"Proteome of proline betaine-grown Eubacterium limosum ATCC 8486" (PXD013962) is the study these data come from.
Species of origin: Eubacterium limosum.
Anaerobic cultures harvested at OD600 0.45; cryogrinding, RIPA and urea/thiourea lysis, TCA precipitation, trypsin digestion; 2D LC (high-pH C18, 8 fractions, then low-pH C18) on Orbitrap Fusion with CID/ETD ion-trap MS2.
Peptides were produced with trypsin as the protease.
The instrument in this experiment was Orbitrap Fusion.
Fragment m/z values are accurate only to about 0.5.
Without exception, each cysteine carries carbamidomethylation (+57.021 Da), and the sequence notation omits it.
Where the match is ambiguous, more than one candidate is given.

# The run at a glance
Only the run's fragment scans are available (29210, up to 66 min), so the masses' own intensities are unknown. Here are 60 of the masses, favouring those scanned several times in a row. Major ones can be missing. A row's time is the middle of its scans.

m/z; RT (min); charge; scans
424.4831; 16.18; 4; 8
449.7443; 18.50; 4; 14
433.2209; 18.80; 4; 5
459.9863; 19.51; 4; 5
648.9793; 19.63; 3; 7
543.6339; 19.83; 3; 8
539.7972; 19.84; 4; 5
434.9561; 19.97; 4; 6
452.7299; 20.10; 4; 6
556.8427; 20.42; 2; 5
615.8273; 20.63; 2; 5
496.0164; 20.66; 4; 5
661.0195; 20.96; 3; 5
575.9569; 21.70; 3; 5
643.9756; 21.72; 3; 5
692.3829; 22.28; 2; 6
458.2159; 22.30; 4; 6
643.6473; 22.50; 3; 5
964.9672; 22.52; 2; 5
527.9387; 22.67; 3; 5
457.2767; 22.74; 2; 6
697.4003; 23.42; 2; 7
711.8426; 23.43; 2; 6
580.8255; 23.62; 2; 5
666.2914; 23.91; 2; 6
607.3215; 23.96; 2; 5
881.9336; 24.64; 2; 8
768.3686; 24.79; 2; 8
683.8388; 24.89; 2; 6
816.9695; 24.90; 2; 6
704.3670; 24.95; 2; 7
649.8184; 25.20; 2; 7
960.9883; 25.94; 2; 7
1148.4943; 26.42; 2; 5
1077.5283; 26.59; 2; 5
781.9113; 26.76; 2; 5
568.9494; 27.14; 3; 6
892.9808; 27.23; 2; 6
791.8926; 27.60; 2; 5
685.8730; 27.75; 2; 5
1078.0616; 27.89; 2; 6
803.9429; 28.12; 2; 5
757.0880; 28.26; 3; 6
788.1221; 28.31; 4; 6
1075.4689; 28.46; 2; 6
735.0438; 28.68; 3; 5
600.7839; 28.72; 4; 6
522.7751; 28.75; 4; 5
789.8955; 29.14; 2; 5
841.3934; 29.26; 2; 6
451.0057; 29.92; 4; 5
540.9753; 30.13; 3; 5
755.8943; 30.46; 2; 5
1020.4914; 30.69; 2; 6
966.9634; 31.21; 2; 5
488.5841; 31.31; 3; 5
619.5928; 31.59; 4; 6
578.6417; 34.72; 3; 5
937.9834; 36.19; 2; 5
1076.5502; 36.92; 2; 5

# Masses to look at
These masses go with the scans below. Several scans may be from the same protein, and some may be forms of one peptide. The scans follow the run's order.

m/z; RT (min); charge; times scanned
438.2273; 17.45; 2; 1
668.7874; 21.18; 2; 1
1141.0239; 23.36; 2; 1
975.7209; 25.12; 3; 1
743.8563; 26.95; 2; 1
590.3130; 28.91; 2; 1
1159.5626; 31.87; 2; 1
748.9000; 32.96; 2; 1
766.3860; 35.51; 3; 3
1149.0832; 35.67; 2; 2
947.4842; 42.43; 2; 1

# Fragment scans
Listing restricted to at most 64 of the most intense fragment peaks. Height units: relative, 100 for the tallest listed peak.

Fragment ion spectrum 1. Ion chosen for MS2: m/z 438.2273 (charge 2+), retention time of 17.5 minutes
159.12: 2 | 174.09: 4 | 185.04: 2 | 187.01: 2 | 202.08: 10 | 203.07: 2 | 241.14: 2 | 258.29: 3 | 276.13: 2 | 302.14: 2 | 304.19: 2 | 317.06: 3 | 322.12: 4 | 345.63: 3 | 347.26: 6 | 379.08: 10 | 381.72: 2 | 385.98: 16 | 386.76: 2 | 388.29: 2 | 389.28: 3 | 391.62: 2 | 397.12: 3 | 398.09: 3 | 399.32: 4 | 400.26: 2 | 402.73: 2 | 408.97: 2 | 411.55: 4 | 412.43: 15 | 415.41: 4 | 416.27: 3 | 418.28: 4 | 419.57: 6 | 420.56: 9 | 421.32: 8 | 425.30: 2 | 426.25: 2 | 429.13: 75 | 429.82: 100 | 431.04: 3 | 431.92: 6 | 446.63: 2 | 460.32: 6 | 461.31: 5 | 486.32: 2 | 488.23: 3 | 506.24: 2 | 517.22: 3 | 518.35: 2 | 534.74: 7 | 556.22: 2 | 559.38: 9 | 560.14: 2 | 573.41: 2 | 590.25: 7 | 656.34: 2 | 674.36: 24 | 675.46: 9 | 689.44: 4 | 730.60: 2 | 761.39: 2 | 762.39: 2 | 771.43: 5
Candidate: NSDVLAEK
ID confidence: 99%
Other possibilities: none found
Protein: Alpha/beta hydrolase (B2M23_19705, A0AAC9QY62)
Peak annotations: [(174.09, "a2"), (202.08, "b2"), (317.06, "b3"), (347.26, "y3"), (429.13, "parent-H2O²⁺"), (460.32, "y4"), (559.38, "y5"), (674.36, "y6"), (675.46, "y6 13C")]

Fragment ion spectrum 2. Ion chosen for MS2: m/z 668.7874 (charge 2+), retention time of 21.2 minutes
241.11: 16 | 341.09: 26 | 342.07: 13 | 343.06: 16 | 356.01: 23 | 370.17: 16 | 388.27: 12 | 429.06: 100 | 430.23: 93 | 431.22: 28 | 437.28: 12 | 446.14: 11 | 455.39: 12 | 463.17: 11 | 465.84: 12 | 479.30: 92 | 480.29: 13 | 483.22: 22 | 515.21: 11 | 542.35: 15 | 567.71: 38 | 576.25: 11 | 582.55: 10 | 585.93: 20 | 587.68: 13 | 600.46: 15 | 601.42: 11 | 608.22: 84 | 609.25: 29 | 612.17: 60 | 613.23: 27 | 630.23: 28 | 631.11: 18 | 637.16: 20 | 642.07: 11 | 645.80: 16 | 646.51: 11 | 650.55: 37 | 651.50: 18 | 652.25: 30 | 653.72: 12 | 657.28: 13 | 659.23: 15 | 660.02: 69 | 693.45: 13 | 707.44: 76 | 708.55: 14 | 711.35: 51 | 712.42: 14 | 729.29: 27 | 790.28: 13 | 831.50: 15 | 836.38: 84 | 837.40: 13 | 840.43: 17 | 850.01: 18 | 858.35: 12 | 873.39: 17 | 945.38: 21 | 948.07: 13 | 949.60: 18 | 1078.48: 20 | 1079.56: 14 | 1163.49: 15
Candidate: EEEIEVESGCR
ID confidence: 99%
Other possibilities: none found
Protein: GNAT family N-acetyltransferase (B2M23_02415, A0AAC9W213)
Peak annotations: [(241.11, "b2-H2O"), (370.17, "b3-H2O"), (388.27, "b3"), (479.30, "y4"), (480.29, "y4 13C"), (483.22, "b4-H2O"), (608.22, "y5"), (609.25, "y5 13C"), (612.17, "b5-H2O"), (613.23, "b5-H2O 13C"), (630.23, "b5"), (660.02, "parent-H2O²⁺"), (707.44, "y6"), (708.55, "y6 13C"), (711.35, "b6-H2O"), (712.42, "b6-H2O 13C"), (729.29, "b6"), (836.38, "y7"), (837.40, "y7 13C"), (840.43, "b7-H2O"), (858.35, "b7"), (945.38, "b8"), (1078.48, "y9"), (1079.56, "y9 13C")]

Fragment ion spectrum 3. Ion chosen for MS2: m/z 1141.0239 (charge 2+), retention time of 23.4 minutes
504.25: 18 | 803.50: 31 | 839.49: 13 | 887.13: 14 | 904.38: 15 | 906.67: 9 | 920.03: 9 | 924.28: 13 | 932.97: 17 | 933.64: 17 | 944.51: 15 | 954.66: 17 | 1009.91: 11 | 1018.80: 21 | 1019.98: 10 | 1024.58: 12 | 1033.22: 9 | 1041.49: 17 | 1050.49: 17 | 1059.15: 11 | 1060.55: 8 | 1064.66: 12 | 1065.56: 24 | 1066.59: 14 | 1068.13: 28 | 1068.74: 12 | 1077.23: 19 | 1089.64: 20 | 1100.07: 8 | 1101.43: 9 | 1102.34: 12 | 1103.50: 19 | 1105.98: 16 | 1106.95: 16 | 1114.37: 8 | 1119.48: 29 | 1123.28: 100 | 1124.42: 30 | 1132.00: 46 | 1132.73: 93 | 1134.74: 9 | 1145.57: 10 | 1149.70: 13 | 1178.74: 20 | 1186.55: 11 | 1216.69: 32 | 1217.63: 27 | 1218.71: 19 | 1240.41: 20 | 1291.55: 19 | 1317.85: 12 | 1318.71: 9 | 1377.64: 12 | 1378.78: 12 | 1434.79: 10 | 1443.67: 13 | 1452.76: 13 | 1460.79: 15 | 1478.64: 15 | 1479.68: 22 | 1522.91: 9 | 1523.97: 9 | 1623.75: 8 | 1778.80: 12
Candidate: ESAEGLATACLHHTPSDEEVK
ID confidence: 99%
Other possibilities: none found
Protein: Alpha/beta hydrolase (B2M23_19705, A0AAC9QY62)
Peak annotations: [(504.25, "y4"), (803.50, "y7"), (904.38, "y8"), (932.97, "y17²⁺"), (1033.22, "y19²⁺"), (1041.49, "y9"), (1103.50, "b11"), (1132.00, "parent-H2O²⁺"), (1178.74, "y10"), (1240.41, "b12"), (1291.55, "y11"), (1377.64, "b13"), (1378.78, "b13 13C"), (1460.79, "b14-H2O"), (1478.64, "b14"), (1522.91, "y13"), (1523.97, "y13 13C"), (1623.75, "y14")]

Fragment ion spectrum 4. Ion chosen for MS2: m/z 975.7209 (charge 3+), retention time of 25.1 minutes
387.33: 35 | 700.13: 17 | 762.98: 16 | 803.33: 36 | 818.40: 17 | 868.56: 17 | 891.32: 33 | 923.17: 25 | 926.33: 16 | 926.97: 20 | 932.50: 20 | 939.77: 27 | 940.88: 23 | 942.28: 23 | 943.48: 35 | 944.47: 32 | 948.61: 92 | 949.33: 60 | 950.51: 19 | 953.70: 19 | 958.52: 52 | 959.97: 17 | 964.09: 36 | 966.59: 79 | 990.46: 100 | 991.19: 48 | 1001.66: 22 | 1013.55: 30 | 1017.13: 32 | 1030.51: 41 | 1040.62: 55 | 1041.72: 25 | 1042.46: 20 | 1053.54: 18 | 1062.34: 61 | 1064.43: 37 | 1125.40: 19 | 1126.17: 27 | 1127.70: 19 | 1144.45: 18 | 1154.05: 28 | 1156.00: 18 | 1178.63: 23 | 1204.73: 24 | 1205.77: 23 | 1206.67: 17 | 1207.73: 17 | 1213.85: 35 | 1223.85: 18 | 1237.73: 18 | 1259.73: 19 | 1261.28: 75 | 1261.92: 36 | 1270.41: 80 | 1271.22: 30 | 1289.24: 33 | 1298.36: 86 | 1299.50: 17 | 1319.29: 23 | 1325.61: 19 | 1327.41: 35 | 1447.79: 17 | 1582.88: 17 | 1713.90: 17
Candidate: GLCPSCGANLNQEQCSCGDDSDIDPR
ID confidence: 90%
Other possibilities: none found
Protein: DUF177 domain-containing protein (PTZ04_13000, A0ABT5US12)
Peak annotations: [(387.33, "y3"), (762.98, "y13²⁺"), (803.33, "b8"), (818.40, "y14-H2O²⁺"), (891.32, "y15²⁺"), (932.50, "y8"), (948.61, "y16²⁺"), (959.97, "b17-H2O²⁺"), (1013.55, "b10-NH3"), (1030.51, "b10"), (1062.34, "y18²⁺"), (1126.17, "y20²⁺"), (1144.45, "b11"), (1156.00, "b21²⁺"), (1204.73, "b22-H2O²⁺"), (1213.85, "b22²⁺"), (1261.28, "b23-H2O²⁺"), (1270.41, "b23²⁺"), (1298.36, "y23²⁺"), (1327.41, "b24²⁺")]

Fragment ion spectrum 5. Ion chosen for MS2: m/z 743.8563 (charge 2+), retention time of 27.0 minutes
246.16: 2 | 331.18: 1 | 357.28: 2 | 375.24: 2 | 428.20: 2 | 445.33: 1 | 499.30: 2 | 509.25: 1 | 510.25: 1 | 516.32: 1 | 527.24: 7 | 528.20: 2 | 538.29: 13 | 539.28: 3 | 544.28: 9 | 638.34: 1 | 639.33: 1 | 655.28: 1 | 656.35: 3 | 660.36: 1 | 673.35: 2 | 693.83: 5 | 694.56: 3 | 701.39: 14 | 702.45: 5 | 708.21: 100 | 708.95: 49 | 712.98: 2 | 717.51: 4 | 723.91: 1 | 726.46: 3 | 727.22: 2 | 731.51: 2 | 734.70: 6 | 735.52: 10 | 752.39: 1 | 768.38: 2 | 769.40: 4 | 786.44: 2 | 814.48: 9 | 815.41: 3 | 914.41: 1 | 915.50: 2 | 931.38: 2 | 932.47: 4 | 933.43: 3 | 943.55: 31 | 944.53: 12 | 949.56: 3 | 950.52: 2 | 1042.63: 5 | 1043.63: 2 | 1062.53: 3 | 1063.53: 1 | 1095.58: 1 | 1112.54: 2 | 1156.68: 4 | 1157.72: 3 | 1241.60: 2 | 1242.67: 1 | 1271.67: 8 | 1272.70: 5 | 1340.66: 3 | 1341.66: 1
Candidate: TNDNVELYYEVK
ID confidence: 99%
Other possibilities: none found
Protein: Alpha/beta hydrolase (B2M23_19705, A0AAC9QY62)
Peak annotations: [(375.24, "y3"), (527.24, "b5-NH3"), (528.20, "b5-NH3 13C"), (538.29, "y4"), (539.28, "y4 13C"), (544.28, "b5"), (656.35, "b6-NH3"), (673.35, "b6"), (701.39, "y5"), (702.45, "y5 13C"), (769.40, "b7-NH3"), (786.44, "b7"), (814.48, "y6"), (815.41, "y6 13C"), (932.47, "b8-NH3"), (933.43, "b8-NH3 13C"), (943.55, "y7"), (944.53, "y7 13C"), (949.56, "b8"), (950.52, "b8 13C"), (1042.63, "y8"), (1043.63, "y8 13C"), (1112.54, "b9"), (1156.68, "y9"), (1157.72, "y9 13C"), (1241.60, "b10"), (1242.67, "b10 13C"), (1271.67, "y10"), (1272.70, "y10 13C"), (1340.66, "b11"), (1341.66, "b11 13C")]

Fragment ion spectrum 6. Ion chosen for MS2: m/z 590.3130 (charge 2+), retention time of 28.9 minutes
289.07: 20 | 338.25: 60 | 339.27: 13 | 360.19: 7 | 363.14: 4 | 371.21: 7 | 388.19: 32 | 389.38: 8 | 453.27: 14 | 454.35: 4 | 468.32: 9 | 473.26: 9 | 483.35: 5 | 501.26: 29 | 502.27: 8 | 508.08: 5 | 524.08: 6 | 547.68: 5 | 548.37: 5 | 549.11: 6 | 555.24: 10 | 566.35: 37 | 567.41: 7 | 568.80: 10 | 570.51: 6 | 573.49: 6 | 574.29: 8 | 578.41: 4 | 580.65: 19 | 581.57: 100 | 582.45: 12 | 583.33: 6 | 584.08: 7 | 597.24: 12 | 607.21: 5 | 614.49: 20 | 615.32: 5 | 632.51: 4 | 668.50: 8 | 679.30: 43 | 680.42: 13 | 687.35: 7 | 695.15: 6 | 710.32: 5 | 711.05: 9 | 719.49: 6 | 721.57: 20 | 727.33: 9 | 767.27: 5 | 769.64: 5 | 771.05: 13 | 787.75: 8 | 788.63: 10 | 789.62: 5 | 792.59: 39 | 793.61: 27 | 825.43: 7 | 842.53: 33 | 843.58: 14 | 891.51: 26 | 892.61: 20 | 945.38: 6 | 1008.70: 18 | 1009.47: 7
Candidate: CQVILLDYR
ID confidence: 99%
Other possibilities: none found
Protein: Alpha/beta hydrolase (B2M23_19705, A0AAC9QY62)
Peak annotations: [(289.07, "b2"), (338.25, "y2"), (360.19, "a3"), (371.21, "b3-NH3"), (388.19, "b3"), (389.38, "b3 13C"), (453.27, "y3"), (454.35, "y3 13C"), (473.26, "a4"), (483.35, "b4-H2O"), (501.26, "b4"), (502.27, "b4 13C"), (548.37, "y4-H2O"), (566.35, "y4"), (567.41, "y4 13C"), (581.57, "parent-H2O²⁺"), (614.49, "b5"), (615.32, "b5 13C"), (679.30, "y5"), (680.42, "y5 13C"), (727.33, "b6"), (792.59, "y6"), (825.43, "b7-NH3"), (842.53, "b7"), (843.58, "b7 13C"), (891.51, "y7")]

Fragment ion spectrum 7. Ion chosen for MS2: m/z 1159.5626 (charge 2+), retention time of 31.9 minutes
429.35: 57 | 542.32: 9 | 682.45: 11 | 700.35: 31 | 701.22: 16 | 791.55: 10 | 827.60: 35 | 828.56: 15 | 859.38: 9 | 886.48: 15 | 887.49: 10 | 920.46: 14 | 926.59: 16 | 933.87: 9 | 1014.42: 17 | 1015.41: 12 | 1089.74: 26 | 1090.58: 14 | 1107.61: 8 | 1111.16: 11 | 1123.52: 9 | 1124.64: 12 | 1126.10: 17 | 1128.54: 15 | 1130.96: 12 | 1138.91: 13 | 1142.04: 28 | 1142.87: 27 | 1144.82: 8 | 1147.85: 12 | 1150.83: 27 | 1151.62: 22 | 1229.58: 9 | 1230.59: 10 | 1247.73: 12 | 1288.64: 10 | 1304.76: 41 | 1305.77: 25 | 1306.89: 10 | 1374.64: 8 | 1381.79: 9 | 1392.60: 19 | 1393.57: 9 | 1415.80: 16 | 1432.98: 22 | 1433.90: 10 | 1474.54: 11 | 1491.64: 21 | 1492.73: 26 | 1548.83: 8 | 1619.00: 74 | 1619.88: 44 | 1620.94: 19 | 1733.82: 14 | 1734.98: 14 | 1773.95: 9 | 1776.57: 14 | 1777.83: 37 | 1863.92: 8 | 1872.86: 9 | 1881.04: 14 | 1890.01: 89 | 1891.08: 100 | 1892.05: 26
Candidate: HSNVFDWQGSAYVGEVIPNAK
ID confidence: 99%
Other possibilities: none found
Protein: Alpha/beta hydrolase (B2M23_19705, A0AAC9QY62)
Peak annotations: [(429.35, "y4"), (542.32, "y5"), (682.45, "b6-H2O"), (700.35, "b6"), (701.22, "b6 13C"), (827.60, "y8"), (828.56, "y8 13C"), (886.48, "b7"), (887.49, "b7 13C"), (926.59, "y9"), (1014.42, "b8"), (1015.41, "b8 13C"), (1089.74, "y10"), (1090.58, "y10 13C"), (1150.83, "parent-H2O²⁺"), (1229.58, "b11"), (1247.73, "y12"), (1304.76, "y13"), (1305.77, "y13 13C"), (1374.64, "b12-H2O"), (1392.60, "b12"), (1393.57, "b12 13C"), (1415.80, "y14-NH3"), (1432.98, "y14"), (1433.90, "y14 13C"), (1491.64, "b13"), (1548.83, "b14"), (1619.00, "y15"), (1619.88, "y15 13C"), (1733.82, "y16"), (1734.98, "y16 13C"), (1863.92, "y17-NH3"), (1872.86, "b17-NH3"), (1881.04, "y17"), (1890.01, "b17"), (1891.08, "b17 13C")]

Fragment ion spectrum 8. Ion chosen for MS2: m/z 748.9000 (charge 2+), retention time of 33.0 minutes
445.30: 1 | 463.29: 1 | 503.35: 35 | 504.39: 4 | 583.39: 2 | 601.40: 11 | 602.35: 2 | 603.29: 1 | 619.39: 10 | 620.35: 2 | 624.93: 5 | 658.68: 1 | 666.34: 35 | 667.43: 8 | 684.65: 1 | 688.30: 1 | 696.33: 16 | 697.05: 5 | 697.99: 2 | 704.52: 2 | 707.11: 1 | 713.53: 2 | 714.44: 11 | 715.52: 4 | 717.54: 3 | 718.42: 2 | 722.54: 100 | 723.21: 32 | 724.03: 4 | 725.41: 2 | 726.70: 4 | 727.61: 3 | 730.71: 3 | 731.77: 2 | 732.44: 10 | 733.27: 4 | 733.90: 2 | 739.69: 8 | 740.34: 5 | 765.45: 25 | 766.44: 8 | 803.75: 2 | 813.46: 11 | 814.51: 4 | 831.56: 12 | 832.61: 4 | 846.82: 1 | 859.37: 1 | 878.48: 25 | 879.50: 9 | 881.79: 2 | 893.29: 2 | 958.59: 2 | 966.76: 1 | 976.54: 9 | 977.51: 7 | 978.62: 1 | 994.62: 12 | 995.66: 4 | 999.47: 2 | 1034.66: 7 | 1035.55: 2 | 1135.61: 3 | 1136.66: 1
Candidate: FTLTGVIVYPCAR
ID confidence: 99%
Other possibilities: none found
Protein: DUF177 domain-containing protein (PTZ04_13000, A0ABT5US12)
Peak annotations: [(503.35, "y4"), (504.39, "y4 13C"), (601.40, "b6-H2O"), (602.35, "b6-H2O 13C"), (619.39, "b6"), (620.35, "b6 13C"), (624.93, "y11²⁺"), (666.34, "y5"), (667.43, "y5 13C"), (714.44, "b7-H2O"), (715.52, "b7-H2O 13C"), (732.44, "b7"), (733.27, "b7 13C"), (765.45, "y6"), (766.44, "y6 13C"), (813.46, "b8-H2O"), (814.51, "b8-H2O 13C"), (831.56, "b8"), (832.61, "b8 13C"), (878.48, "y7"), (879.50, "y7 13C"), (976.54, "b9-H2O"), (994.62, "b9"), (995.66, "b9 13C"), (1034.66, "y9"), (1035.55, "y9 13C"), (1135.61, "y10"), (1136.66, "y10 13C")]

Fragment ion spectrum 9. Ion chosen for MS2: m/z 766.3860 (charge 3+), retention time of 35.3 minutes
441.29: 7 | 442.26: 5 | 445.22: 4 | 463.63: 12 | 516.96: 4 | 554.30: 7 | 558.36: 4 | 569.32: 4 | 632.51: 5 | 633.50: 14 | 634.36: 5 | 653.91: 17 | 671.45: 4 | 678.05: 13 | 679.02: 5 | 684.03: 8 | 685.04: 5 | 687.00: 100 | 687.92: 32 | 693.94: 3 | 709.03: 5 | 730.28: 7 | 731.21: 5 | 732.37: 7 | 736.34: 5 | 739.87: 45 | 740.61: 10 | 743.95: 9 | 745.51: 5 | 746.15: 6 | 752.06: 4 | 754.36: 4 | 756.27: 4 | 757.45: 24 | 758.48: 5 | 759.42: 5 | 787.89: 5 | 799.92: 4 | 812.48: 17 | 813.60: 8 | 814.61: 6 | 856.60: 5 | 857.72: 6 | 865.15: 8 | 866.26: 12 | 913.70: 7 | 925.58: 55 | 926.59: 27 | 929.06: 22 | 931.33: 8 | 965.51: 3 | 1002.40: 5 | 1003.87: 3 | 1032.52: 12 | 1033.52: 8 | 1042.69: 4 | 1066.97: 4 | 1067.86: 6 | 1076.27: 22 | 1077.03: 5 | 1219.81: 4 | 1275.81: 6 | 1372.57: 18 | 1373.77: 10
Candidate: GEGKPVLMIPGWTCTTQFFK
ID confidence: 99%
Other possibilities: none found
Protein: Alpha/beta hydrolase (B2M23_19705, A0AAC9QY62)
Peak annotations: [(441.29, "y3"), (463.63, "b9²⁺"), (569.32, "y4"), (633.50, "b12²⁺"), (678.05, "y11-H2O²⁺"), (684.03, "b13²⁺"), (687.00, "y11²⁺"), (812.48, "b8"), (813.60, "b8 13C"), (865.15, "b16²⁺"), (925.58, "b9"), (926.59, "b9 13C"), (929.06, "b17²⁺"), (931.33, "y7"), (1032.52, "y8"), (1033.52, "y8 13C"), (1076.27, "b19²⁺"), (1372.57, "y11"), (1373.77, "y11 13C")]

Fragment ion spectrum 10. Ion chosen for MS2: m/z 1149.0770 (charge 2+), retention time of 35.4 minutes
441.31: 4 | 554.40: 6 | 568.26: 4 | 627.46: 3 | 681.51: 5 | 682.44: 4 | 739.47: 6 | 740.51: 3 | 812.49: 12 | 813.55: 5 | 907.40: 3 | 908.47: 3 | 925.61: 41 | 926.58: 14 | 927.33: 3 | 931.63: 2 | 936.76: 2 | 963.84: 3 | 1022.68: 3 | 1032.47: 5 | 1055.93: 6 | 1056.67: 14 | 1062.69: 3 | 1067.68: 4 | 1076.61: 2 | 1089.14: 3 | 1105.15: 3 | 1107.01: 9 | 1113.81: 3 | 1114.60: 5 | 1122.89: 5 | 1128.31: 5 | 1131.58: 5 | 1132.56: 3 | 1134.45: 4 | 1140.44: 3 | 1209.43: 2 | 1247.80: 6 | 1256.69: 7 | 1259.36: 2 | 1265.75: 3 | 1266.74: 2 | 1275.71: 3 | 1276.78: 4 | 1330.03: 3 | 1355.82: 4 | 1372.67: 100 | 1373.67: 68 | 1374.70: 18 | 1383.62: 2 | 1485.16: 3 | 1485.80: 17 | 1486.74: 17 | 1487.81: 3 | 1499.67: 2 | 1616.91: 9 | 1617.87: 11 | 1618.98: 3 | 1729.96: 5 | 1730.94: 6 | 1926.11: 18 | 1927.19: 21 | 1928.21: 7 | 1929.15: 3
Same neutral mass as scan 9, at another charge and at about the same time. Shared peaks include scan 9's b8, b9, y7, y8 and y11.
Candidate: GEGKPVLMIPGWTCTTQFFK
ID confidence: 99%
Other possibilities: none found
Protein: Alpha/beta hydrolase (B2M23_19705, A0AAC9QY62)
Peak annotations: [(568.26, "b6"), (681.51, "b7"), (812.49, "b8"), (813.55, "b8 13C"), (925.61, "b9"), (926.58, "b9 13C"), (931.63, "y7"), (1022.68, "b10"), (1032.47, "y8"), (1062.69, "b11-NH3"), (1247.80, "b12-H2O"), (1265.75, "b12"), (1266.74, "b12 13C"), (1275.71, "y10"), (1372.67, "y11"), (1373.67, "y11 13C"), (1485.80, "y12"), (1486.74, "y12 13C"), (1616.91, "y13"), (1617.87, "y13 13C"), (1729.96, "y14"), (1730.94, "y14 13C"), (1926.11, "y16"), (1927.19, "y16 13C")]

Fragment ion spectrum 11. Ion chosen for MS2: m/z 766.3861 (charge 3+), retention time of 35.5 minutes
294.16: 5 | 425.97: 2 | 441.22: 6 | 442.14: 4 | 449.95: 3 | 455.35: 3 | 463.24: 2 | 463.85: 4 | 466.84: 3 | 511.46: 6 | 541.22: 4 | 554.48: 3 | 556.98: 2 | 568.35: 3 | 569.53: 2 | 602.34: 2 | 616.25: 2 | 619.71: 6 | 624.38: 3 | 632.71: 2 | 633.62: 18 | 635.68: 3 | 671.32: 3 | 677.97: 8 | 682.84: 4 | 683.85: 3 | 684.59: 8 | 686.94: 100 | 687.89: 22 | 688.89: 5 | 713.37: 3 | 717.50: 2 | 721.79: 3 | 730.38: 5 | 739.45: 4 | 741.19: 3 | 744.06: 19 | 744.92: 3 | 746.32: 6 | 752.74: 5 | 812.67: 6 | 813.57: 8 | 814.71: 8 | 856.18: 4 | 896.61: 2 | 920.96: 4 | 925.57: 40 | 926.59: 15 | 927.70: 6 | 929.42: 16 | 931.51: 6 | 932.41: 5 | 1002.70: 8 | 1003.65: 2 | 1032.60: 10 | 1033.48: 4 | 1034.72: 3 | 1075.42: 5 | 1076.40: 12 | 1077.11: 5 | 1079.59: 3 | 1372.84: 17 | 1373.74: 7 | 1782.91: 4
The same precursor as scan 9 and at about the same time. Recurring here: that scan's b9, b12²⁺, b17²⁺, b19²⁺, y7, y8, y11 and y11²⁺.
Candidate: GEGKPVLMIPGWTCTTQFFK
ID confidence: 99%
Other possibilities: none found
Protein: Alpha/beta hydrolase (B2M23_19705, A0AAC9QY62)
Peak annotations: [(294.16, "y2"), (568.35, "b6"), (633.62, "b12²⁺"), (686.94, "y11²⁺"), (812.67, "b8"), (814.71, "b15²⁺"), (925.57, "b9"), (926.59, "b9 13C"), (929.42, "b17²⁺"), (931.51, "y7"), (1002.70, "b18²⁺"), (1032.60, "y8"), (1033.48, "y8 13C"), (1076.40, "b19²⁺"), (1079.59, "b11"), (1372.84, "y11"), (1373.74, "y11 13C")]

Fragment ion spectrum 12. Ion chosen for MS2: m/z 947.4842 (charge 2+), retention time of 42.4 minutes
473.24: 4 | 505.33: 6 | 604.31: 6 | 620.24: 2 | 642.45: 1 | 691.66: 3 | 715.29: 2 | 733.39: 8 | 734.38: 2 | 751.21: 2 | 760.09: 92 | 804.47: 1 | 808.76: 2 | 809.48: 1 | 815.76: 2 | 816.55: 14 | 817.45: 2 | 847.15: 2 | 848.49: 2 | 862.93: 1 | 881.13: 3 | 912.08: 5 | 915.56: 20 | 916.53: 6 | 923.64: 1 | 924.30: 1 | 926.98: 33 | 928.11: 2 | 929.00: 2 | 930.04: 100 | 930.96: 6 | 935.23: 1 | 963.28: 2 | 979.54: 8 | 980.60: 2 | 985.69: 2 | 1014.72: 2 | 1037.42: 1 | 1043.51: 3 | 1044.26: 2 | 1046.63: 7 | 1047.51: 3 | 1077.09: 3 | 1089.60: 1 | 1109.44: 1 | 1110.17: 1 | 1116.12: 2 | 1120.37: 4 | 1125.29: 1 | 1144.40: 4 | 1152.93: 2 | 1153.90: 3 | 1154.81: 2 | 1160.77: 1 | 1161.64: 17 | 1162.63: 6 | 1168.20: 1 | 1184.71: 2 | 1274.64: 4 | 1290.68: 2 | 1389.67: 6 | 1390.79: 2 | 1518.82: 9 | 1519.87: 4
Candidate: DFLPFIDMPTLVCVAR
ID confidence: 99%
Other possibilities: none found
Protein: Alpha/beta hydrolase (B2M23_19705, A0AAC9QY62)
Peak annotations: [(473.24, "b4"), (505.33, "y4"), (604.31, "y5"), (715.29, "b6-H2O"), (733.39, "b6"), (734.38, "b6 13C"), (760.09, "y13²⁺"), (816.55, "y14²⁺"), (848.49, "b7"), (881.13, "y15-H2O²⁺"), (915.56, "y8"), (916.53, "y8 13C"), (979.54, "b8"), (980.60, "b8 13C"), (1046.63, "y9"), (1047.51, "y9 13C"), (1161.64, "y10"), (1162.63, "y10 13C"), (1274.64, "y11"), (1290.68, "b11"), (1389.67, "b12"), (1390.79, "b12 13C"), (1518.82, "y13"), (1519.87, "y13 13C")]

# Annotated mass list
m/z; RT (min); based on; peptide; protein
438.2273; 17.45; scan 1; NSDVLAEK; Alpha/beta hydrolase (A0AAC9QY62)
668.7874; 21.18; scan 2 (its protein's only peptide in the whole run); EEEIEVESGCR; GNAT family N-acetyltransferase (A0AAC9W213) (rests on one peptide)
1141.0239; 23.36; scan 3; ESAEGLATACLHHTPSDEEVK; Alpha/beta hydrolase (A0AAC9QY62)
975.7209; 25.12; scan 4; GLCPSCGANLNQEQCSCGDDSDIDPR; DUF177 domain-containing protein (A0ABT5US12)
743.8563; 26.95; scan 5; TNDNVELYYEVK; Alpha/beta hydrolase (A0AAC9QY62)
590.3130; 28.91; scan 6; CQVILLDYR; Alpha/beta hydrolase (A0AAC9QY62)
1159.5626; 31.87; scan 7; HSNVFDWQGSAYVGEVIPNAK; Alpha/beta hydrolase (A0AAC9QY62)
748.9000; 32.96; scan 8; FTLTGVIVYPCAR; DUF177 domain-containing protein (A0ABT5US12)
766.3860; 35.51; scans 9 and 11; GEGKPVLMIPGWTCTTQFFK; Alpha/beta hydrolase (A0AAC9QY62)
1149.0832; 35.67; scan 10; GEGKPVLMIPGWTCTTQFFK; Alpha/beta hydrolase (A0AAC9QY62)
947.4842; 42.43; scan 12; DFLPFIDMPTLVCVAR; Alpha/beta hydrolase (A0AAC9QY62)

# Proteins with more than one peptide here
- Scans 1, 3, 5, 6, 7, 9, 10, 11 and 12: 7 peptides of Alpha/beta hydrolase (B2M23_19705, A0AAC9QY62). These scans cover residues 6-37, 39-55, 156-176 and 204-240 of its 269 residues.
- Scans 4 and 8: 2 peptides of DUF177 domain-containing protein (PTZ04_13000, A0ABT5US12). These scans cover residues 59-71 and 123-148 of its 156 residues.